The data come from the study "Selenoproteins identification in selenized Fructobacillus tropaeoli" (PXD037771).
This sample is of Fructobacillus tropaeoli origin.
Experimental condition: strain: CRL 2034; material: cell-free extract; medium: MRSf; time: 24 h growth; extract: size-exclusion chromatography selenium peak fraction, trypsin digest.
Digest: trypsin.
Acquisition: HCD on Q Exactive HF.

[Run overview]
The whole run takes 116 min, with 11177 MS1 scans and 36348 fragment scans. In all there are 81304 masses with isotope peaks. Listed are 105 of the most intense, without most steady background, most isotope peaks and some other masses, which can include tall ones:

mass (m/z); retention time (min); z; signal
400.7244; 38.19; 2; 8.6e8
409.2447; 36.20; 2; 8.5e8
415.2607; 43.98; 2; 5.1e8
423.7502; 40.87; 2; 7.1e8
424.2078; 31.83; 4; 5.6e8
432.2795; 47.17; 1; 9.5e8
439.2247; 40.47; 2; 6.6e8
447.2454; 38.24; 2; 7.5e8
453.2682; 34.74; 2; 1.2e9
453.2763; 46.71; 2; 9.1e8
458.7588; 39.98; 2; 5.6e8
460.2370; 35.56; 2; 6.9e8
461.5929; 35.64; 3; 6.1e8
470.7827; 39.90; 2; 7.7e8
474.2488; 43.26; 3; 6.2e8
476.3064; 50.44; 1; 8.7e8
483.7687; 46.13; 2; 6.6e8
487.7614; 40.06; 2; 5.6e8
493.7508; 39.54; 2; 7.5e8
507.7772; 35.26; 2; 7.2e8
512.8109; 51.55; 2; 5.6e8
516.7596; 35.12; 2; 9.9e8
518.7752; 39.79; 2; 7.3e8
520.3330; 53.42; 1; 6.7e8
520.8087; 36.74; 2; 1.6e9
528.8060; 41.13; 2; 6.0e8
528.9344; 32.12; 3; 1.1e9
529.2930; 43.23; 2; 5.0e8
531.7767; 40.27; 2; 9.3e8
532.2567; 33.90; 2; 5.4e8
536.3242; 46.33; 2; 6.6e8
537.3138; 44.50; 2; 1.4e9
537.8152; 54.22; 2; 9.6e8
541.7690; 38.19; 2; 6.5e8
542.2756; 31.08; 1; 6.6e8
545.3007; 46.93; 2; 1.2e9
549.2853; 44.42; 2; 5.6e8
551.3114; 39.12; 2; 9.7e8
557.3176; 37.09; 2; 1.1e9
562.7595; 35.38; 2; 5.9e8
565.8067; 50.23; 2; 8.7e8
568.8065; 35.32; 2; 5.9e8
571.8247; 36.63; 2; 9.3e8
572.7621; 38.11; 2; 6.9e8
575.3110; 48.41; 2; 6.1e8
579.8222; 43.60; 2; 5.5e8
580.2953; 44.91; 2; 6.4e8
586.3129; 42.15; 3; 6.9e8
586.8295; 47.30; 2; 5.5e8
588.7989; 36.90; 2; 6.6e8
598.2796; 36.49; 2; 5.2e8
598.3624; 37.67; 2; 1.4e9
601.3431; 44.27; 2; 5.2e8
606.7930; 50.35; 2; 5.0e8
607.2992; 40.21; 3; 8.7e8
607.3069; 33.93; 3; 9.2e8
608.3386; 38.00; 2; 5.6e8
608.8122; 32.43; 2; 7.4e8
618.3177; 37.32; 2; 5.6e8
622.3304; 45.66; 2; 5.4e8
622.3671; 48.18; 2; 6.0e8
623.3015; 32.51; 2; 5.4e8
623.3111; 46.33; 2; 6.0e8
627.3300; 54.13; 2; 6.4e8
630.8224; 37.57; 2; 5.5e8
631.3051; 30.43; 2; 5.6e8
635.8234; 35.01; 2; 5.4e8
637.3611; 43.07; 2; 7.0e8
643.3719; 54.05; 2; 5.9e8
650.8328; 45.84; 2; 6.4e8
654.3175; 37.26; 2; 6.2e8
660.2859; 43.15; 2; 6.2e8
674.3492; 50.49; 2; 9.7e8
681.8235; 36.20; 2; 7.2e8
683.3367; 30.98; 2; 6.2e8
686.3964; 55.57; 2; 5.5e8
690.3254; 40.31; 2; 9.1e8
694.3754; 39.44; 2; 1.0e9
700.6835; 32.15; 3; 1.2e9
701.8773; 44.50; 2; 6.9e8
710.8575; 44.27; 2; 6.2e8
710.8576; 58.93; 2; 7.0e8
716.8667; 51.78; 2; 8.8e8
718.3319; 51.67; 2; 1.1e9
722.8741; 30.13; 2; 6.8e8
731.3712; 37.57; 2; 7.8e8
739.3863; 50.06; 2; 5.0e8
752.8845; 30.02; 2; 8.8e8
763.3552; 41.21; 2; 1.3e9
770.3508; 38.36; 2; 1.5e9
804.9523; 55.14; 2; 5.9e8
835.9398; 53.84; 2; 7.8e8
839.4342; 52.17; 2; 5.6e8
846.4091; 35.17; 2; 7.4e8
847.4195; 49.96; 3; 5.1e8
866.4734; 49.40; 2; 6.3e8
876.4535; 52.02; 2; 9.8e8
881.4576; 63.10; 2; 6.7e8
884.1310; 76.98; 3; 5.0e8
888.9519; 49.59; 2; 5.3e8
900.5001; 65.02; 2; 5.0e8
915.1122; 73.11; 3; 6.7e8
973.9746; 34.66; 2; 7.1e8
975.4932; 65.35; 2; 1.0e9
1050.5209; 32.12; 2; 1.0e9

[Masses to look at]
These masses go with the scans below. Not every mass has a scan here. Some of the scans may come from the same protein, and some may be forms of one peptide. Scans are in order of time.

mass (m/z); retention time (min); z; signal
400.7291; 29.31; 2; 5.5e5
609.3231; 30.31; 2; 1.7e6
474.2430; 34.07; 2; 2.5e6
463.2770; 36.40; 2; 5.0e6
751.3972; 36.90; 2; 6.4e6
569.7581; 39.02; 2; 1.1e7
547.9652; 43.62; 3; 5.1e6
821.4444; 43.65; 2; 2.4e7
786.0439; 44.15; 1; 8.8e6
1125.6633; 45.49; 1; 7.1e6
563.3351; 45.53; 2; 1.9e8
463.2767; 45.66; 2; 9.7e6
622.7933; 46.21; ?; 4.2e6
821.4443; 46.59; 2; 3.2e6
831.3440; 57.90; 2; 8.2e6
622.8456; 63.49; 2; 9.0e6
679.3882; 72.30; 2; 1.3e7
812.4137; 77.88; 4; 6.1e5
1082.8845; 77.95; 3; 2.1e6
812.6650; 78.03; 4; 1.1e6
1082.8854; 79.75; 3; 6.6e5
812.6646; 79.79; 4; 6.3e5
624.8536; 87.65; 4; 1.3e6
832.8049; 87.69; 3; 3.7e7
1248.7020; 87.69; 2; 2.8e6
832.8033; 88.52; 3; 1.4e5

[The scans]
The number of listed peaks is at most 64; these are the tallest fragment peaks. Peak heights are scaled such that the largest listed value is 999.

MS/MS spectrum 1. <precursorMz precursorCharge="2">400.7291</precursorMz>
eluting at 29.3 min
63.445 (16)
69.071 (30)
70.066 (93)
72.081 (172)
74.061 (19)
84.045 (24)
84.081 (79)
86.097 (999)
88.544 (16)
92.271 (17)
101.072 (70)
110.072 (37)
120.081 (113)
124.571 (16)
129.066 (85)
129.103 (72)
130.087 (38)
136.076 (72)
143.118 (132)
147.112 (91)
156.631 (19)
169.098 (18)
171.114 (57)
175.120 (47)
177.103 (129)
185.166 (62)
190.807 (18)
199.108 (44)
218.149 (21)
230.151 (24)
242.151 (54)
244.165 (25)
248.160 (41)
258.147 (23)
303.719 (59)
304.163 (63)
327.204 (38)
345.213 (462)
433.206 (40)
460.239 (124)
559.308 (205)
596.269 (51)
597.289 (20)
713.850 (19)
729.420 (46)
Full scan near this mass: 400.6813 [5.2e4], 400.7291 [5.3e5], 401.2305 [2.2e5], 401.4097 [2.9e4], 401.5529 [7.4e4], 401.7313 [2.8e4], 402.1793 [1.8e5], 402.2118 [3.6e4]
Proposed peptide: AGIVDPTK
Conf.: firm, 99%
Other candidates: n/a
Source protein: Chaperonin GroEL (groEL, A0A3F3GZF0)
Fragment matches: 70.066 imm(P), 72.081 imm(V), 74.061 imm(T), 84.081 imm(K-NH3), 86.097 imm(L/I), 101.072 a2, 129.066 b2, 129.103 y1-H2O, 130.087 y1-NH3, 143.118 internal GI-CO, 147.112 y1, 171.114 internal GI, 199.108 internal PT, 230.151 y2-H2O, 242.151 b3, 248.160 y2, 327.204 y3-H2O, 345.213 y3, 460.239 y4, 559.308 y5, 729.420 y7

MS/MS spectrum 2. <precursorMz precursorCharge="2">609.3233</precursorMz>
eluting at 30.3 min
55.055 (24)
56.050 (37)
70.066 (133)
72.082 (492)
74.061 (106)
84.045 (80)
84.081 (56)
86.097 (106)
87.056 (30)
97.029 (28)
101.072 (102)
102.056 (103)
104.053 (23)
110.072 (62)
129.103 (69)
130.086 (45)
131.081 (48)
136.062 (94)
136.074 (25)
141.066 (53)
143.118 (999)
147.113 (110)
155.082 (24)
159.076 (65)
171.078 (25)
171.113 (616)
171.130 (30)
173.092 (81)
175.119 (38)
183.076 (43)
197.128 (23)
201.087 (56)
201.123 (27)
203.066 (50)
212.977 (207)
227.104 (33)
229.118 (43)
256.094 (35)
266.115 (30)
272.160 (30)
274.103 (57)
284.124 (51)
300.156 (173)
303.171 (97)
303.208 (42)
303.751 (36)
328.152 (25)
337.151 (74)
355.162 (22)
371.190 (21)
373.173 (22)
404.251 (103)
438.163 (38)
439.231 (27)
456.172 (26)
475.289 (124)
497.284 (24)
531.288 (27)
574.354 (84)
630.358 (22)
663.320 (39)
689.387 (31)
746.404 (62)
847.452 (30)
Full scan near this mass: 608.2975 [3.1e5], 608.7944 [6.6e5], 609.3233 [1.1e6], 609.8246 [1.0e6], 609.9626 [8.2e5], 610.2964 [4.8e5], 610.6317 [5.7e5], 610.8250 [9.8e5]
Proposed peptide: AVEATGDVATGVK
Conf.: firm, 99%
Other candidates: n/a
Source protein: Chaperonin GroEL (groEL, A0A3F3GZF0)
Fragment matches: 72.082 imm(V), 74.061 imm(T), 84.045 imm(E-H2O), 84.081 imm(K-NH3), 102.056 imm(E), 129.103 y1-H2O, 130.086 y1-NH3, 131.081 internal TG-CO, 141.066 internal TG-H2O, 143.118 a2, 147.113 y1, 155.082 internal AT-H2O, 159.076 internal TG, 171.113 b2, 173.092 internal AT, 183.076 internal EA-H2O, 201.087 internal EA, 201.123 internal VE-CO, 229.118 internal VE, 256.094 internal TGD-H2O, 272.160 a3, 274.103 internal TGD, 300.156 b3, 303.208 y3, 371.190 b4, 373.173 internal TGDV, 404.251 y4, 475.289 y5, 574.354 y6, 689.387 y7, 746.404 y8, 847.452 y9

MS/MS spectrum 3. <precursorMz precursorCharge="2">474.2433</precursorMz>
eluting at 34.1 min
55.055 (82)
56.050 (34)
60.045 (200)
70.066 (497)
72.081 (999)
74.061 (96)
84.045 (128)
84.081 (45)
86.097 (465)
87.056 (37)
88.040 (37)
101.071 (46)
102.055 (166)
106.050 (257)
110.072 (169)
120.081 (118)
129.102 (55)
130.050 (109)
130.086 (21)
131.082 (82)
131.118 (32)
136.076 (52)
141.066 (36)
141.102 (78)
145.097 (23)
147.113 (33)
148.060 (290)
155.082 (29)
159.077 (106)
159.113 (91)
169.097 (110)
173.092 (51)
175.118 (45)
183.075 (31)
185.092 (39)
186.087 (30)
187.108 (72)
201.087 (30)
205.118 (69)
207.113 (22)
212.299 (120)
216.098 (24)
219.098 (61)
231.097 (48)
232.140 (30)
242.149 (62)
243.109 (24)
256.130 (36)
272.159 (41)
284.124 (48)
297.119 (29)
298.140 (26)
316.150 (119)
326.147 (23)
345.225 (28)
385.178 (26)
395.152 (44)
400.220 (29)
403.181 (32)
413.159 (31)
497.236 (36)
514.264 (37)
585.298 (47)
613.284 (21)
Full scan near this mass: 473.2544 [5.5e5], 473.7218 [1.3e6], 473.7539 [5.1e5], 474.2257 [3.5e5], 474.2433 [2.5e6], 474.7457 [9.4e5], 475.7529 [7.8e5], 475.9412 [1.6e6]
Proposed peptide: SALQNAASVS
Conf.: firm, 99%
Other candidates: n/a
Source protein: Chaperonin GroEL (groEL, A0A3F3GZF0)
Fragment matches: 60.045 a1, 72.081 imm(V), 84.045 imm(Q-NH3), 86.097 imm(L/I), 87.056 imm(N), 88.040 y1-H2O, 101.071 imm(Q), 106.050 y1, 131.082 a2, 141.066 b2-H2O, 159.077 b2, 186.087 internal NA, 187.108 y2-H2O, 205.118 y2, 242.149 internal LQ, 243.109 internal QN, 272.159 b3, 400.220 b4, 497.236 b5-NH3, 514.264 b5, 585.298 b6

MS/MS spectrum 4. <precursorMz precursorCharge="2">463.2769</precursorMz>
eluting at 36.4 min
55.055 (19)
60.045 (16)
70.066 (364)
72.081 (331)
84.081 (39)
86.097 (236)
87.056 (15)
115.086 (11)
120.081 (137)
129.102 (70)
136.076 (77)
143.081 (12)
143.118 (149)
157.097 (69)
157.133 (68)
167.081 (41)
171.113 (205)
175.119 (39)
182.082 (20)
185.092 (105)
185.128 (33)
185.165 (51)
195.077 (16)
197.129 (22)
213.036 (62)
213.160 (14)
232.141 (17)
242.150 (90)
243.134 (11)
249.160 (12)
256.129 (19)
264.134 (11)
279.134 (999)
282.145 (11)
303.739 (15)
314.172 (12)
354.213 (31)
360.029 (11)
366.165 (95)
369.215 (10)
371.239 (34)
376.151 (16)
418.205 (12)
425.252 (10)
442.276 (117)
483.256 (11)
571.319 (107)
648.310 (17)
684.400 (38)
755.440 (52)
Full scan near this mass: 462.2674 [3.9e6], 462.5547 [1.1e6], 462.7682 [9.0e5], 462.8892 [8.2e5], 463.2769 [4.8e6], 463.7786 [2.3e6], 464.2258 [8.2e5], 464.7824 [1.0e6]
Proposed peptide: VAALEAPVR
Conf.: firm, 99%
Other candidates: n/a
Source protein: Chaperonin GroEL (groEL, A0A3F3GZF0)
Fragment matches: 70.066 imm(P), 72.081 imm(V), 86.097 imm(L/I), 115.086 internal AA-CO, 143.081 internal AA, 143.118 a2, 157.133 internal AL-CO, 171.113 b2, 175.119 y1, 185.128 internal AL, 197.129 internal PV, 242.150 b3, 243.134 internal LE, 314.172 internal ALE, 354.213 y3-NH3, 369.215 y7-H2O^2, 371.239 y3, 425.252 y4-NH3, 442.276 y4, 571.319 y5, 684.400 y6, 755.440 y7

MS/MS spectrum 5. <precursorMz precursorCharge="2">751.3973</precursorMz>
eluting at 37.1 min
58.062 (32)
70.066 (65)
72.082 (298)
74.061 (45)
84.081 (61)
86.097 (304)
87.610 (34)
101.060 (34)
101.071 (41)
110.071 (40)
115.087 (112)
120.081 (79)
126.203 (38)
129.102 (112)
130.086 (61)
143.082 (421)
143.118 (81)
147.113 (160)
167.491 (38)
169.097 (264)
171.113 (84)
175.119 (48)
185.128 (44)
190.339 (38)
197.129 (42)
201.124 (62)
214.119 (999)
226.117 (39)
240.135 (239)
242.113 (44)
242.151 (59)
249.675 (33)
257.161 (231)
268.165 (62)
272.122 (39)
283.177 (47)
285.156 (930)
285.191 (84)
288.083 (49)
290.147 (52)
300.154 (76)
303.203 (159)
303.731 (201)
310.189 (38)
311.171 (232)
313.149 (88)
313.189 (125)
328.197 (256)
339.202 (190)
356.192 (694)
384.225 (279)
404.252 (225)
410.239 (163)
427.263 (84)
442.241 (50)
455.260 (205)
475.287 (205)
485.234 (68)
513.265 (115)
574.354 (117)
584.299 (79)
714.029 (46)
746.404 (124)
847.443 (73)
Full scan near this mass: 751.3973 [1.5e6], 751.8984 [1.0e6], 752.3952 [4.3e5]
Compared with scan 2, this peptide measures about 284.15 Da heavier. The peaks in common include that scan's y1, y3, y4, y5, y6, y8 and y9. Shifted by that mass: that scan's b2 to 455.260 (b6 here), b3 to 584.299 (b7 here).
Proposed peptide: AAAAAVEATGDVATGVK
Conf.: firm, 99%
Other candidates: n/a
Source protein: Chaperonin GroEL (groEL, A0A3F3GZF0)
Fragment matches: 72.082 imm(V), 74.061 imm(T), 84.081 imm(K-NH3), 115.087 a2, 129.102 y1-H2O, 130.086 y1-NH3, 143.082 b2, 143.118 internal AV-CO, 147.113 y1, 171.113 internal AV, 214.119 b3, 242.151 internal AAV, 257.161 a4, 272.122 internal GDV, 285.156 b4, 285.191 y3-H2O, 300.154 internal AVE, 303.203 y3, 313.189 internal AAAV, 328.197 a5, 356.192 b5, 404.252 y4, 427.263 a6, 455.260 b6, 475.287 y5, 574.354 y6, 584.299 b7, 746.404 y8, 847.443 y9

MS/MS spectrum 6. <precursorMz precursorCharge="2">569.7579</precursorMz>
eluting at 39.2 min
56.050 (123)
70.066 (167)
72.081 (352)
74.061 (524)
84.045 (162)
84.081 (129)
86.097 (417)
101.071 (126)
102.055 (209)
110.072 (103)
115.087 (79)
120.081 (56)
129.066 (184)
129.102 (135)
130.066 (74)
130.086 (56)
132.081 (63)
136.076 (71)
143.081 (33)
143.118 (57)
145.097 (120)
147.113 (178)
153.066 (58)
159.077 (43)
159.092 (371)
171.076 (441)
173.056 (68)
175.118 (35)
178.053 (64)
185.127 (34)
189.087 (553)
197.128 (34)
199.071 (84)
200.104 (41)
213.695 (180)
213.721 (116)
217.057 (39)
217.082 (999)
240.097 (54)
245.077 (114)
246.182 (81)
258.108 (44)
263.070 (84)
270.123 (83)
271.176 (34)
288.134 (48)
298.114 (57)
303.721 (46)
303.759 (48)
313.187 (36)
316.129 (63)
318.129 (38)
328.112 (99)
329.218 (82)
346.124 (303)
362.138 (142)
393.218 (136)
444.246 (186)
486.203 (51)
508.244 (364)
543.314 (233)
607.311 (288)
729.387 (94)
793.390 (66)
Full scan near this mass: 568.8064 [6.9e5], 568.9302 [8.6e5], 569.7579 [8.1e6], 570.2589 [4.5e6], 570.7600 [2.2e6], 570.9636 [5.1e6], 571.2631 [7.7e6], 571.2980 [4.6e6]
Proposed peptide: TDEWVDM[Oxidation]VK
Conf.: firm, 99%
Other candidates: n/a
Source protein: Chaperonin GroEL (groEL, A0A3F3GZF0)
Fragment matches: 72.081 imm(V), 74.061 a1, 84.045 imm(E-H2O), 84.081 imm(K-NH3), 102.055 imm(E), 129.102 y1-H2O, 130.086 y1-NH3, 147.113 y1, 159.092 imm(W), 189.087 a2, 199.071 b2-H2O, 217.082 b2, 245.077 internal DE, 246.182 y2, 263.070 internal DM[Oxidation], 288.134 internal EW-CO, 316.129 internal EW, 318.129 a3, 328.112 b3-H2O, 329.218 y3-CH4SO, 346.124 b3, 362.138 internal VDM[Oxidation], 393.218 y3, 444.246 y4-CH4SO, 508.244 y4, 543.314 y5-CH4SO, 607.311 y5, 729.387 y6-CH4SO, 793.390 y6

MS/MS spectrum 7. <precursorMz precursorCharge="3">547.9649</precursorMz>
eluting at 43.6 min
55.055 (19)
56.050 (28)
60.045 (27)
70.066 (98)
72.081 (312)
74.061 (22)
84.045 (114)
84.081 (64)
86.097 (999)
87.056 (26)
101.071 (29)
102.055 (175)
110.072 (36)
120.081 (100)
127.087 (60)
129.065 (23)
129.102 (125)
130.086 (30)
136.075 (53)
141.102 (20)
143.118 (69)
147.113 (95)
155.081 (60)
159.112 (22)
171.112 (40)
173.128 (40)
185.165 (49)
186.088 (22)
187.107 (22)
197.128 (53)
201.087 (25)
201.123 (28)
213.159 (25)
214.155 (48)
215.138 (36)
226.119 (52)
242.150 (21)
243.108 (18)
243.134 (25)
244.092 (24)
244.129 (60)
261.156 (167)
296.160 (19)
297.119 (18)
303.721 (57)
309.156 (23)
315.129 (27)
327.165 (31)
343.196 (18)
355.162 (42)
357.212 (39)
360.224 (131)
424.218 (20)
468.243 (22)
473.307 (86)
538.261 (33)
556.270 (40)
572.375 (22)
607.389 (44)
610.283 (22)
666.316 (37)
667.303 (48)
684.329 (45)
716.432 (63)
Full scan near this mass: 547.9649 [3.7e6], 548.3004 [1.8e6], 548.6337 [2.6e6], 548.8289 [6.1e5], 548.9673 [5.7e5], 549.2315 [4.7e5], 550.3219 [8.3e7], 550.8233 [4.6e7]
Proposed peptide: QIAENAGLEGSVIVNK
Conf.: firm, 99%
Other candidates: n/a
Source protein: Chaperonin GroEL (groEL, A0A3F3GZF0)
Fragment matches: 60.045 imm(S), 72.081 imm(V), 74.061 y1^2, 84.045 imm(E-H2O), 84.081 imm(K-NH3), 86.097 imm(L/I), 87.056 imm(N), 101.071 a1, 102.055 imm(E), 129.065 internal AG, 129.102 y1-H2O, 130.086 y1-NH3, 143.118 internal GL-CO, 147.113 y1, 159.112 internal SV-CO, 171.112 internal GL, 185.165 internal VI-CO, 186.088 internal NA, 187.107 internal SV, 201.087 internal AE, 213.159 internal VI, 214.155 a2, 215.138 internal LE-CO, 242.150 b2, 243.108 internal NAG, 243.134 internal LE, 244.092 internal EN, 244.129 y2-NH3, 261.156 y2, 296.160 b3-NH3, 297.119 internal AEN-H2O, 315.129 internal AEN, 343.196 y3-NH3, 357.212 internal GSVI, 360.224 y3, 424.218 b4-H2O, 473.307 y4, 538.261 b5-H2O, 556.270 b5, 572.375 y5, 610.283 b6-NH3, 666.316 b7-H2O, 667.303 b7-NH3, 684.329 b7, 716.432 y7

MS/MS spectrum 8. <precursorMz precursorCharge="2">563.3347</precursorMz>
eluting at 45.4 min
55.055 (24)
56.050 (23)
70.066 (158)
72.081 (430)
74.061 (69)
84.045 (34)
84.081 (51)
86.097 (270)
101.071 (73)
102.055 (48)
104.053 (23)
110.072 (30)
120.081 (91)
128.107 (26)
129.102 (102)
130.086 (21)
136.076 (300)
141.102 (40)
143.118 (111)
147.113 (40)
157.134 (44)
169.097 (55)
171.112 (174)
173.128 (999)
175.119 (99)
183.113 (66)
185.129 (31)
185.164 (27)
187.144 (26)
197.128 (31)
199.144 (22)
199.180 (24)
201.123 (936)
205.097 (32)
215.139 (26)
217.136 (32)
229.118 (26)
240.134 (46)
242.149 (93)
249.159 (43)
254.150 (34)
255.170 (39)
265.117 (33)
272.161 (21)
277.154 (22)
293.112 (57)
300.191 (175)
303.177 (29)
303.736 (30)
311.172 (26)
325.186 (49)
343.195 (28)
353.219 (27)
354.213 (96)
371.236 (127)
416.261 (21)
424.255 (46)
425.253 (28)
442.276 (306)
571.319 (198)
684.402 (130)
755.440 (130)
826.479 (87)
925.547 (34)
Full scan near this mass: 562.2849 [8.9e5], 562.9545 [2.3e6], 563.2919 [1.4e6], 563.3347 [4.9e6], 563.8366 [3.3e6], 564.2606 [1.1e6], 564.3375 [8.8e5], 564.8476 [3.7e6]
Relative to scan 4, the neutral mass is about 200.12 Da heavier. The peaks in common include that scan's y1, y4 and y5.
Proposed peptide: TVVAALEAPVR
Conf.: firm, 99%
Other candidates: n/a
Source protein: Chaperonin GroEL (groEL, A0A3F3GZF0)
Fragment matches: 70.066 imm(P), 72.081 imm(V), 74.061 a1, 84.045 imm(E-H2O), 86.097 imm(L/I), 102.055 imm(E), 141.102 internal AP-CO, 143.118 internal VA-CO, 157.134 internal AL-CO, 169.097 internal AP, 171.112 internal VA, 173.128 a2, 175.119 y1, 183.113 b2-H2O, 185.129 internal AL, 197.128 internal PV, 199.144 internal VV, 201.123 b2, 242.149 internal VAA, 277.154 y5-H2O^2, 300.191 b3, 353.219 b4-H2O, 354.213 y3-NH3, 424.255 b5-H2O, 425.253 y4-NH3, 442.276 y4, 571.319 y5, 826.479 y8, 925.547 y9

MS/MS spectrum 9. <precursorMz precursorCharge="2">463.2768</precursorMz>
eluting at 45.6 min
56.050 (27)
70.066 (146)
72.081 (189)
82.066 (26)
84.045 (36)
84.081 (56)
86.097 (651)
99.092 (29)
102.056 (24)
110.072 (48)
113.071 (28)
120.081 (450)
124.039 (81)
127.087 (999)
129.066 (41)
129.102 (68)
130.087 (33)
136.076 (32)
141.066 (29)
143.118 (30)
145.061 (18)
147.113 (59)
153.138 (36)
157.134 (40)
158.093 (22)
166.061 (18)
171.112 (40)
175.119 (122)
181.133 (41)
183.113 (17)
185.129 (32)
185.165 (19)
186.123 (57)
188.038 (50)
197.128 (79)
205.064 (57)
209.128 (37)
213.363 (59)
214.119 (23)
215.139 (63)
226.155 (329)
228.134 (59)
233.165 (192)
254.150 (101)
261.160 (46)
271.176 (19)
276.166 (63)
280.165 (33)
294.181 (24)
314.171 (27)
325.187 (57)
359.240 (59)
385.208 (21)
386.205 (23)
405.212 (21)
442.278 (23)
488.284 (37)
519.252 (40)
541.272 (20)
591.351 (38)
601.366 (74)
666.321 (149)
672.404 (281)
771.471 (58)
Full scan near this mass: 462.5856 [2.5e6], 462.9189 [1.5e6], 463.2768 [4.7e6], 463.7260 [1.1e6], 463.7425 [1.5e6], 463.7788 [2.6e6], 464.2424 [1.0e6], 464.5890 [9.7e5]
Proposed peptide: none found

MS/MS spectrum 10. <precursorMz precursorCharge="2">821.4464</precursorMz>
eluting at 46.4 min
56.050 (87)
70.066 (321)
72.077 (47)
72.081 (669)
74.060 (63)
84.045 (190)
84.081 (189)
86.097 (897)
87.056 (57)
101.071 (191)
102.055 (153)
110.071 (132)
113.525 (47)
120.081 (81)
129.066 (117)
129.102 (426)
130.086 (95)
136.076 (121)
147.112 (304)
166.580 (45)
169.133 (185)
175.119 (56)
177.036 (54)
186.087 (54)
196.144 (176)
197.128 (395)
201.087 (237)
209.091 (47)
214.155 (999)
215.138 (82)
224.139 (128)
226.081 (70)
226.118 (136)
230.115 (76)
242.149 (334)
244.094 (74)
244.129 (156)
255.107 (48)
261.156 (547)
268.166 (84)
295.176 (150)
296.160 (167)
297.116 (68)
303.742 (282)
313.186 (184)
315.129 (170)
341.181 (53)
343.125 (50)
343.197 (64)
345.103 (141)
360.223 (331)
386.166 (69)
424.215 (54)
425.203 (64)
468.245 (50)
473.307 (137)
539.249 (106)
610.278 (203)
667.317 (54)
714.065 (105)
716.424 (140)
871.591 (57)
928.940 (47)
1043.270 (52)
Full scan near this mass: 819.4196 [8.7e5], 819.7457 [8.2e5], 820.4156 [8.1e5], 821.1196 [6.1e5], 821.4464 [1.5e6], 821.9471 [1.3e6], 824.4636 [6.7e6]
Same neutral mass as scan 7, in a different charge state, but 3 min later. Recurring here: that scan's b2, y1, y2, y3, y4 and y7.
Proposed peptide: QIAENAGLEGSVIVNK
Conf.: good, 90%
Other candidates: n/a
Source protein: Chaperonin GroEL (groEL, A0A3F3GZF0)
Fragment matches: 72.081 imm(V), 84.045 imm(E-H2O), 84.081 imm(K-NH3), 86.097 imm(L/I), 87.056 imm(N), 101.071 a1, 102.055 imm(E), 129.066 internal AG, 129.102 y1-H2O, 130.086 y1-NH3, 147.112 y1, 186.087 internal NA, 201.087 internal AE, 214.155 a2, 224.139 b2-H2O, 226.081 internal EN-H2O, 242.149 b2, 244.094 internal EN, 244.129 y2-NH3, 261.156 y2, 295.176 b3-H2O, 296.160 b3-NH3, 297.116 internal AEN-H2O, 313.186 b3, 315.129 internal AEN, 343.197 y3-NH3, 360.223 y3, 386.166 internal AENA, 424.215 b4-H2O, 425.203 b4-NH3, 473.307 y4, 539.249 b5-NH3, 610.278 b6-NH3, 716.424 y7

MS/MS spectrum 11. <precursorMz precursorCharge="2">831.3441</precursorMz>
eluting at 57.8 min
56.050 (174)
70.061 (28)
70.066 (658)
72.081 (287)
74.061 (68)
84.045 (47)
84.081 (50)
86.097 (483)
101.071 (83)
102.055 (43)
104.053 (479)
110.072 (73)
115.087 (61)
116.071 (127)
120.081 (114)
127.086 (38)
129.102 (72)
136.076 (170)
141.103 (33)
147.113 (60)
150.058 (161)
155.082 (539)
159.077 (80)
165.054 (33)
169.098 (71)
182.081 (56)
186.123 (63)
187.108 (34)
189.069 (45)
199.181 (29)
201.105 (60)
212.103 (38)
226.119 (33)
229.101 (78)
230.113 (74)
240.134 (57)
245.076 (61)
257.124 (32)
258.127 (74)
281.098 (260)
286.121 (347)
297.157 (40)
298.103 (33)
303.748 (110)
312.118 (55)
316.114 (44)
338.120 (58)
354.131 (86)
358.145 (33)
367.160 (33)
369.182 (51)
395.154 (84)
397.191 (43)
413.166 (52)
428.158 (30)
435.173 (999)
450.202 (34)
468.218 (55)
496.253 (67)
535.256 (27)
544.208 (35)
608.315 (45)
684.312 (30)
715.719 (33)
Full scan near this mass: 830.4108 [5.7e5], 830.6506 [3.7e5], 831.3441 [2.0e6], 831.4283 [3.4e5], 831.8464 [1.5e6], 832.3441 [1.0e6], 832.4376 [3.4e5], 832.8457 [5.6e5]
Proposed peptide: EDAPMPAAGAQGMPGMM
Conf.: firm, 99%
Other candidates: n/a
Source protein: Chaperonin GroEL (groEL, A0A3F3GZF0)
Fragment matches: 70.066 imm(P), 84.045 imm(E-H2O), 101.071 imm(Q), 102.055 a1, 104.053 imm(M), 150.058 y1, 240.134 internal PAA, 245.076 b2, 257.124 internal GAQ, 281.098 y2, 286.121 internal GMP, 297.157 internal PAAG, 298.103 b3-H2O, 316.114 b3, 338.120 y3, 395.154 b4-H2O, 397.191 internal APMP, 413.166 b4, 435.173 y4, 496.253 internal PAAGAQ, 544.208 b5

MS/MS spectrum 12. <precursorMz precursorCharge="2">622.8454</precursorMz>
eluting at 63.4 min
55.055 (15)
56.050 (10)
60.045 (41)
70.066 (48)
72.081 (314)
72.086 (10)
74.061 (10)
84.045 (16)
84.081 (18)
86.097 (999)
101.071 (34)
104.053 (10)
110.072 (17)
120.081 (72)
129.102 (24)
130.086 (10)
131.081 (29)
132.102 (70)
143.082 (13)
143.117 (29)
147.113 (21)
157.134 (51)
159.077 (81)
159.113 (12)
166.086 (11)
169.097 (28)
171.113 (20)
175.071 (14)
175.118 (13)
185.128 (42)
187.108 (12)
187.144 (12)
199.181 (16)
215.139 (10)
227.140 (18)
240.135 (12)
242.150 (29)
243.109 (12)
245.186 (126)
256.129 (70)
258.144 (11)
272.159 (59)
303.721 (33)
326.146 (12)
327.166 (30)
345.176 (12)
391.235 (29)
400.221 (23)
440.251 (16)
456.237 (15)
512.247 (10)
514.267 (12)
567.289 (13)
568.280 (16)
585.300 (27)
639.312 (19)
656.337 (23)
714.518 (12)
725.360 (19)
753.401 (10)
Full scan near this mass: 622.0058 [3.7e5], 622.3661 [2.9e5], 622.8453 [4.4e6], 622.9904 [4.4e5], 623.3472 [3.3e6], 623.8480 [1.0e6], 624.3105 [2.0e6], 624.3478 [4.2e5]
Compared with scan 3, this peptide measures about 297.20 Da heavier. The peaks in common include that scan's b2, b3, b4, b5 and b6.
Proposed peptide: SALQNAASVSALL
Conf.: firm, 99%
Other candidates: n/a
Source protein: Chaperonin GroEL (groEL, A0A3F3GZF0)
Fragment matches: 60.045 a1, 72.081 imm(V), 84.045 imm(Q-NH3), 86.097 imm(L/I), 101.071 imm(Q), 131.081 a2, 132.102 y1, 143.082 internal AA, 157.134 internal AL-CO, 159.077 b2, 159.113 internal SV-CO, 169.097 internal SV-H2O, 185.128 internal AL, 187.108 internal SV, 240.135 internal ASV-H2O, 242.150 internal LQ, 243.109 internal QN, 245.186 y2, 258.144 internal ASV, 272.159 b3, 345.176 internal ASVS, 400.221 b4, 514.267 b5, 567.289 b6-H2O, 585.300 b6, 639.312 b7-NH3, 656.337 b7, 725.360 b8-H2O

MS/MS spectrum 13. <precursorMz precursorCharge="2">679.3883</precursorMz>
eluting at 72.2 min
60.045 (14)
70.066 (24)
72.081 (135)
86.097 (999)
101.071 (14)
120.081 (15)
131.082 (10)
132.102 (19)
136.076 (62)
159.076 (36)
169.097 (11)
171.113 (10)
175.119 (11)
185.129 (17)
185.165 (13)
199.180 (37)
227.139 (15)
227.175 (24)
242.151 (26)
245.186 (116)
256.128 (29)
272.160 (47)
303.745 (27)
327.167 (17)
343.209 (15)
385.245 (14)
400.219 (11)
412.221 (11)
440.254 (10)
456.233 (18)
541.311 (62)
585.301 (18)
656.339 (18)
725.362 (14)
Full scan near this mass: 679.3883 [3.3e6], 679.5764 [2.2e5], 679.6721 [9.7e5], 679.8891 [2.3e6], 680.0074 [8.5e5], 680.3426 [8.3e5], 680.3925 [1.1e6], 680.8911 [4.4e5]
Against scan 12, this peptide measures about 113.09 Da heavier. Shared peaks include scan 12's b2, b3, b4, b6, b7, y1 and y2.
Proposed peptide: SALQNAASVSALLL
Conf.: firm, 99%
Other candidates: n/a
Source protein: Chaperonin GroEL (groEL, A0A3F3GZF0)
Fragment matches: 60.045 a1, 72.081 imm(V), 86.097 imm(L/I), 101.071 imm(Q), 131.082 a2, 132.102 y1, 159.076 b2, 185.129 internal AL, 227.175 y2-H2O, 242.151 internal LQ, 245.186 y2, 272.160 b3, 385.245 internal SALL, 400.219 b4, 585.301 b6, 656.339 b7, 725.362 b8-H2O

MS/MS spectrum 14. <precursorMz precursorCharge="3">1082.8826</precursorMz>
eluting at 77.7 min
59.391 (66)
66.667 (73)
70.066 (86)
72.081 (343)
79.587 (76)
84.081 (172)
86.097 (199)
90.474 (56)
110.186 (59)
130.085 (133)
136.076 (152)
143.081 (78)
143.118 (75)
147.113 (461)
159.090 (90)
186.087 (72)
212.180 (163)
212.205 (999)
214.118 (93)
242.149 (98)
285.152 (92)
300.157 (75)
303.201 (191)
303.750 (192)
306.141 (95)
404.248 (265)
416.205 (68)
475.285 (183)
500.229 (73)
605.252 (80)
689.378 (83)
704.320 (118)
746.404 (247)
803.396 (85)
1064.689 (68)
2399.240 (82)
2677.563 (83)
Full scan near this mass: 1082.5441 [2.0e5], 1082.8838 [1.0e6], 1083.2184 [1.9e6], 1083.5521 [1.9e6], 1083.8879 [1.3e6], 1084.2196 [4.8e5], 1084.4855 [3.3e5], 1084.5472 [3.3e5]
Against scan 5, this peptide measures about 1744.85 Da heavier. Recurring here: that scan's b2, y1, y3, y4, y5 and y8.
Proposed peptide: AAVEEGFVAGGGTALVNAMAAAAAVEATGDVATGVK
Conf.: good, 90%
Other candidates: n/a
Source protein: Chaperonin GroEL (groEL, A0A3F3GZF0)
Fragment matches: 72.081 imm(V), 84.081 imm(K-NH3), 86.097 imm(L/I), 130.085 y1-NH3, 143.081 b2, 147.113 y1, 186.087 internal NA, 214.118 internal VN, 242.149 b3, 285.152 internal VNA, 303.201 y3, 404.248 y4, 475.285 y5, 500.229 b5, 689.378 y7, 704.320 b7, 746.404 y8, 803.396 b8

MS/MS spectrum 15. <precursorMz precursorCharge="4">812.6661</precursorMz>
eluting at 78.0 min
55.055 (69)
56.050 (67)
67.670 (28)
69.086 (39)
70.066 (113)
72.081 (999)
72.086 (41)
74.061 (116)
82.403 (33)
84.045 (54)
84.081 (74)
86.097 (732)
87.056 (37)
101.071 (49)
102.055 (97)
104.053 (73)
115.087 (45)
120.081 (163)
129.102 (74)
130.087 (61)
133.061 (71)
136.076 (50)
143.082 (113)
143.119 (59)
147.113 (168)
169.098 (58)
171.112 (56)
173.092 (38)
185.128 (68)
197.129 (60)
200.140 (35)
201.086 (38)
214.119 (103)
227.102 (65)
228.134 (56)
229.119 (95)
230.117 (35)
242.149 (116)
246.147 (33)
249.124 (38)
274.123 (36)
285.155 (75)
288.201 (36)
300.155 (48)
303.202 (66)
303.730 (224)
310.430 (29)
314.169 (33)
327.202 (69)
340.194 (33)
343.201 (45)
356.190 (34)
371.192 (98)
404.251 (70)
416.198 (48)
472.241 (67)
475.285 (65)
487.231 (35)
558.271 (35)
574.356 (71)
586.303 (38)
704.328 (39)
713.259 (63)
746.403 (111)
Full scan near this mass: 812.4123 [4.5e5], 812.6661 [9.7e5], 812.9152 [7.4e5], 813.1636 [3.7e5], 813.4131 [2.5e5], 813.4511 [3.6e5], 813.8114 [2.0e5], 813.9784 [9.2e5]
Proposed peptide: AAVEEGFVAGGGTALVNAMAAAAAVEATGDVATGVK picked at isotope +1
Conf.: good, 90%
Other candidates: n/a
Source protein: Chaperonin GroEL (groEL, A0A3F3GZF0)
Fragment matches: 72.081 imm(V), 74.061 y1^2, 84.045 imm(E-H2O), 84.081 imm(K-NH3), 86.097 imm(L/I), 87.056 imm(N), 102.055 imm(E), 104.053 imm(M), 115.087 a2, 120.081 imm(F), 129.102 y1-H2O, 130.087 y1-NH3, 143.082 b2, 143.119 internal AV-CO, 147.113 y1, 171.112 internal AV, 173.092 internal TA, 185.128 internal AL, 201.086 internal EA, 214.119 internal VN, 228.134 internal VAG, 229.119 internal VE, 242.149 b3, 274.123 internal AMA, 285.155 internal VNA, 300.155 internal AVE, 303.202 y3, 327.202 internal LVN, 343.201 a4, 371.192 b4, 404.251 y4, 416.198 internal VNAM, 475.285 y5, 574.356 y6, 704.328 b7, 746.403 y8

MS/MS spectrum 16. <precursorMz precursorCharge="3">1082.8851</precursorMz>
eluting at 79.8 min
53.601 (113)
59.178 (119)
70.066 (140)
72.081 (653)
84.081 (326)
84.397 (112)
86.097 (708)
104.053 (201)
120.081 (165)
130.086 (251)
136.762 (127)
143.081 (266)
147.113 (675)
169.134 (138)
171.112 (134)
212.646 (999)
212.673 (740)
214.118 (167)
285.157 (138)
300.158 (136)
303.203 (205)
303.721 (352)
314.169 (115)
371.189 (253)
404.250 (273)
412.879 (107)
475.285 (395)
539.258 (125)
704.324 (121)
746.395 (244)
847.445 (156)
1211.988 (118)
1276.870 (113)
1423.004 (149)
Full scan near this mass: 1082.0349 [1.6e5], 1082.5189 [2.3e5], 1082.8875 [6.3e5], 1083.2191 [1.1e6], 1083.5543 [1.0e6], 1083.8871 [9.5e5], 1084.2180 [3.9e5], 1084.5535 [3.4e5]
Same precursor as scan 14, but 2 min later. The peaks in common include that scan's b2, b7, y1, y3, y4, y5 and y8.
Proposed peptide: AAVEEGFVAGGGTALVNAMAAAAAVEATGDVATGVK
Conf.: good, 90%
Other candidates: n/a
Source protein: Chaperonin GroEL (groEL, A0A3F3GZF0)
Fragment matches: 72.081 imm(V), 84.081 imm(K-NH3), 86.097 imm(L/I), 104.053 imm(M), 120.081 imm(F), 130.086 y1-NH3, 143.081 b2, 147.113 y1, 171.112 internal AV, 214.118 internal VN, 285.157 internal VNA, 303.203 y3, 371.189 b4, 404.250 y4, 475.285 y5, 704.324 b7, 746.395 y8, 847.445 y9

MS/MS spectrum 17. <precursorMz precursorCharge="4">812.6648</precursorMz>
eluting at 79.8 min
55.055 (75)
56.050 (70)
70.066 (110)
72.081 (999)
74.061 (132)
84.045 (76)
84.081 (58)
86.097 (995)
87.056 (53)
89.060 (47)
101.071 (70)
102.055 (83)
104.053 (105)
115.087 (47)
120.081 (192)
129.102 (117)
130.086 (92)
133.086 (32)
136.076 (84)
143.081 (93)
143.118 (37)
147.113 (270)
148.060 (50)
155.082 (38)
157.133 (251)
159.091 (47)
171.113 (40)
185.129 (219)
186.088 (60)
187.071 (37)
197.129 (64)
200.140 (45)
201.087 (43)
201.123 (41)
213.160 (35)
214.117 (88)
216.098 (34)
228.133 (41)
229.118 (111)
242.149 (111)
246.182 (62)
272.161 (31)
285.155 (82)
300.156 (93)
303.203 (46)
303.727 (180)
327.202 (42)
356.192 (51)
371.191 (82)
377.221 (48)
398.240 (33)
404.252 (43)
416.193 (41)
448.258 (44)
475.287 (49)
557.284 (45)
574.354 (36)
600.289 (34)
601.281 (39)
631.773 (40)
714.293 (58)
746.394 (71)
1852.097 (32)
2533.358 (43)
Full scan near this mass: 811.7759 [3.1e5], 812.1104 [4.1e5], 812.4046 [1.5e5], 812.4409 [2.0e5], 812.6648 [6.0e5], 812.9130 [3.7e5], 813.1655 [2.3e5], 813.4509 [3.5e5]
Proposed peptide: AAVEEGFVAGGGTALVNAMAAAAAVEATGDVATGVK picked at isotope +1
Conf.: good, 90%
Other candidates: n/a
Source protein: Chaperonin GroEL (groEL, A0A3F3GZF0)
Fragment matches: 72.081 imm(V), 74.061 y1^2, 84.045 imm(E-H2O), 84.081 imm(K-NH3), 86.097 imm(L/I), 87.056 imm(N), 102.055 imm(E), 104.053 imm(M), 115.087 a2, 120.081 imm(F), 129.102 y1-H2O, 130.086 y1-NH3, 143.081 b2, 143.118 internal AV-CO, 147.113 y1, 157.133 internal AL-CO, 171.113 internal AV, 185.129 internal AL, 186.088 internal NA, 187.071 internal EG, 201.087 internal EA, 201.123 internal VE-CO, 213.160 internal LV, 214.117 internal VN, 216.098 internal GGT, 228.133 internal VAG, 229.118 internal VE, 242.149 b3, 246.182 y2, 272.161 internal VAT, 285.155 internal VNA, 300.156 internal AVE, 303.203 y3, 327.202 internal LVN, 371.191 b4, 398.240 internal ALVN, 404.252 y4, 416.193 internal VNAM, 475.287 y5, 574.354 y6, 746.394 y8

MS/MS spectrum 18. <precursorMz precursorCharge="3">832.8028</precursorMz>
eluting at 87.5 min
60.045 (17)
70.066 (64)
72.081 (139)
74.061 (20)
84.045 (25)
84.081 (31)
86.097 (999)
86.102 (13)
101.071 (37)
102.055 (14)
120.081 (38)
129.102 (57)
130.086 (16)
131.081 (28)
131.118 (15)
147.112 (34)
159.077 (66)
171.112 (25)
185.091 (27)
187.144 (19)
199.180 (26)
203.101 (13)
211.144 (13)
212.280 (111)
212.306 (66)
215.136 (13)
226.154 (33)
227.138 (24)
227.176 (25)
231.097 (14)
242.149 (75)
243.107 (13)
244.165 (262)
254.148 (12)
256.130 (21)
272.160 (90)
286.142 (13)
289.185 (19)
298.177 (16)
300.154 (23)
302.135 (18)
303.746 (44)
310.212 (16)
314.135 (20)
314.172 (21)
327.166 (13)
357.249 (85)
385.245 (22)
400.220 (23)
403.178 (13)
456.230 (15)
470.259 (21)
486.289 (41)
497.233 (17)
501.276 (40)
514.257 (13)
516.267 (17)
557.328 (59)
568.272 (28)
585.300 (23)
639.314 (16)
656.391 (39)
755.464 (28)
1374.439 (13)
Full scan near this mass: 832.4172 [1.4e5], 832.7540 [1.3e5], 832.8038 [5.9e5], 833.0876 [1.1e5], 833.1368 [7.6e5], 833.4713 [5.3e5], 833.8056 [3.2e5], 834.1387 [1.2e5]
Relative to scan 13, the neutral mass is about 1138.62 Da heavier. Shared peaks include that scan's b2, b3, b4 and b6.
Proposed peptide: SALQNAASVSALLLTTEAVVAELPK
Conf.: firm, 99%
Other candidates: n/a
Source protein: Chaperonin GroEL (groEL, A0A3F3GZF0)
Fragment matches: 60.045 a1, 70.066 imm(P), 72.081 imm(V), 74.061 y1^2, 84.045 imm(E-H2O), 84.081 imm(K-NH3), 86.097 imm(L/I), 101.071 imm(Q), 102.055 imm(E), 129.102 y1-H2O, 130.086 y1-NH3, 131.081 a2, 147.112 y1, 159.077 b2, 171.112 internal AV, 185.091 internal TT-H2O, 187.144 internal LT-CO, 199.180 internal LL-CO, 203.101 internal TT, 211.144 internal LP, 215.136 internal LT, 226.154 y2-H2O, 227.138 y2-NH3, 227.176 internal LL, 231.097 internal TE, 242.149 internal LQ, 243.107 internal QN, 244.165 y2, 254.148 b3-H2O, 272.160 b3, 300.154 internal EAV, 302.135 internal TEA, 314.172 internal AEL, 357.249 y3, 385.245 internal SALL, 400.220 b4, 486.289 y4, 497.233 b5-NH3, 514.257 b5, 557.328 y5, 568.272 b6-NH3, 585.300 b6, 639.314 b7-NH3, 656.391 y6, 755.464 y7

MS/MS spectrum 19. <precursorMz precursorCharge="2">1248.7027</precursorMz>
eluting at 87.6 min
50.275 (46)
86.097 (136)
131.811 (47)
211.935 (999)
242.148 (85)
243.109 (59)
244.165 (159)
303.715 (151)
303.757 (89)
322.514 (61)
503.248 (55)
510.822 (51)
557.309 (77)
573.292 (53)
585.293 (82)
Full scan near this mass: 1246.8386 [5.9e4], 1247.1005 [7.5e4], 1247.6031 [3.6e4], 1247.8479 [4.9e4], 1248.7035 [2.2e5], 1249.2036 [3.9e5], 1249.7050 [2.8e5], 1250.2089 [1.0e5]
Proposed peptide: SALQNAASVSALLLTTEAVVAELPK
Conf.: tentative, 60%
Other candidates: n/a
Source protein: Chaperonin GroEL (groEL, A0A3F3GZF0), if the peptide is right
Fragment matches: 86.097 imm(L/I), 244.165 y2, 585.293 b6

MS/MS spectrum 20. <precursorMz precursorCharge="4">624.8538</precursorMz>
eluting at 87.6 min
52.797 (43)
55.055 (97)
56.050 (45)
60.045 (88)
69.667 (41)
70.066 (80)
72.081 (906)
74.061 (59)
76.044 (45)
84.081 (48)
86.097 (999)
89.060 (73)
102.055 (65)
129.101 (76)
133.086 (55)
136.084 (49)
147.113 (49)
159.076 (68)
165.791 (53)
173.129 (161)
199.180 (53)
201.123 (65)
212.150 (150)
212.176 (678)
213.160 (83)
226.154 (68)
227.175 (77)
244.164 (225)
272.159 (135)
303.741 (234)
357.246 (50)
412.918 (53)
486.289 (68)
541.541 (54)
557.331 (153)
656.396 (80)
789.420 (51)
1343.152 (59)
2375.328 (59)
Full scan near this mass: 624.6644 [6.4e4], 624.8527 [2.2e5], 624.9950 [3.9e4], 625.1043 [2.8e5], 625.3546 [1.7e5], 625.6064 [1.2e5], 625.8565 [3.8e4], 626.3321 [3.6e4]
Same neutral mass as scan 18, at another charge and at about the same time. Shared peaks include that scan's b3, y1, y1^2, y2, y3, y4, y5 and y6.
Proposed peptide: SALQNAASVSALLLTTEAVVAELPK
Conf.: good, 90%
Other candidates: n/a
Source protein: Chaperonin GroEL (groEL, A0A3F3GZF0)
Fragment matches: 60.045 a1, 70.066 imm(P), 72.081 imm(V), 74.061 y1^2, 84.081 imm(K-NH3), 86.097 imm(L/I), 102.055 imm(E), 129.101 y1-H2O, 147.113 y1, 159.076 b2, 199.180 internal LL-CO, 226.154 y2-H2O, 227.175 internal LL, 244.164 y2, 272.159 b3, 357.246 y3, 486.289 y4, 557.331 y5, 656.396 y6

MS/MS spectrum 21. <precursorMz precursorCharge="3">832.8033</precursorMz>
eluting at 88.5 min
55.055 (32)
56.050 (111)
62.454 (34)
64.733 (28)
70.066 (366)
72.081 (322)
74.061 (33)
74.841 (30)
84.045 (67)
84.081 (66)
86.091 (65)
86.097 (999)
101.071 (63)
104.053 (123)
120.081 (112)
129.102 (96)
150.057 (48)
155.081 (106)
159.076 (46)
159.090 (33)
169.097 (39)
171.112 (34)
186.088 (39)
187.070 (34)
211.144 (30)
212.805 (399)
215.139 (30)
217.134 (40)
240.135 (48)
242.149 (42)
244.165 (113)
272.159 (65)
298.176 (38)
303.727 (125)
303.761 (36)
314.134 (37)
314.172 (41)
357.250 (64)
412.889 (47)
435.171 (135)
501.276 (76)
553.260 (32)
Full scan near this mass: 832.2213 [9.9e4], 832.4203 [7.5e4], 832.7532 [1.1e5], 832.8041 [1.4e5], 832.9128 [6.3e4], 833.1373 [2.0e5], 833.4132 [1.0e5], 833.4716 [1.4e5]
Same precursor as scan 18. Shared peaks include that scan's b2, b3, y1^2, y2 and y3.
Proposed peptide: SALQNAASVSALLLTTEAVVAELPK
Conf.: tentative, 60%
Other candidates: n/a
Source protein: Chaperonin GroEL (groEL, A0A3F3GZF0), if the peptide is right
Fragment matches: 70.066 imm(P), 72.081 imm(V), 74.061 y1^2, 84.045 imm(E-H2O), 84.081 imm(K-NH3), 86.097 imm(L/I), 101.071 imm(Q), 129.102 y1-H2O, 159.076 b2, 171.112 internal AV, 186.088 internal NA, 211.144 internal LP, 215.139 internal LT, 242.149 internal LQ, 244.165 y2, 272.159 b3, 314.172 internal AEL, 357.250 y3

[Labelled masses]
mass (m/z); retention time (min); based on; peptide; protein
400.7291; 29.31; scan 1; AGIVDPTK; groEL
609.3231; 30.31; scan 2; AVEATGDVATGVK; groEL
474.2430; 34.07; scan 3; SALQNAASVS; groEL
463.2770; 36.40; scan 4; VAALEAPVR; groEL
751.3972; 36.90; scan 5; AAAAAVEATGDVATGVK; groEL
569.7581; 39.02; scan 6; TDEWVDM[Oxidation]VK; groEL
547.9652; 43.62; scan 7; QIAENAGLEGSVIVNK; groEL
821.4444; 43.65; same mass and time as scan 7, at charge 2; QIAENAGLEGSVIVNK; groEL
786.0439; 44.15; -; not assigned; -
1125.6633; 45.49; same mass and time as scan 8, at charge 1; TVVAALEAPVR; groEL
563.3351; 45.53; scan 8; TVVAALEAPVR; groEL
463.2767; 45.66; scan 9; not assigned; -
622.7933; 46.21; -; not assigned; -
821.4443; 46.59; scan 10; QIAENAGLEGSVIVNK; groEL
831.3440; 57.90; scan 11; EDAPMPAAGAQGMPGMM; groEL
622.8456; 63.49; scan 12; SALQNAASVSALL; groEL
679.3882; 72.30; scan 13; SALQNAASVSALLL; groEL
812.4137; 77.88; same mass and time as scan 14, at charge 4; AAVEEGFVAGGGTALVNAMAAAAAVEATGDVATGVK; groEL
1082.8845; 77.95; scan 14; AAVEEGFVAGGGTALVNAMAAAAAVEATGDVATGVK; groEL
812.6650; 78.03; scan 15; AAVEEGFVAGGGTALVNAMAAAAAVEATGDVATGVK picked at isotope +1; groEL
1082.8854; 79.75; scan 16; AAVEEGFVAGGGTALVNAMAAAAAVEATGDVATGVK; groEL
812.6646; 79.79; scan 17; AAVEEGFVAGGGTALVNAMAAAAAVEATGDVATGVK picked at isotope +1; groEL
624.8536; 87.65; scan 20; SALQNAASVSALLLTTEAVVAELPK; groEL
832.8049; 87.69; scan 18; SALQNAASVSALLLTTEAVVAELPK; groEL
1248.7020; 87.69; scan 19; SALQNAASVSALLLTTEAVVAELPK (uncertain); groEL, if the peptide is right
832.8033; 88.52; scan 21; SALQNAASVSALLLTTEAVVAELPK (uncertain); groEL, if the peptide is right

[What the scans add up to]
- Scans 1, 2, 3, 4, 5, 6, 7, 8, 10, 11, 12, 13, 14, 15, 16, 17, 18 and 20: 13 peptides of Chaperonin GroEL (groEL, A0A3F3GZF0). These scans cover residues 403-465, 479-495 and 499-540 of its 540 residues. Scans 19 and 21 may belong here too.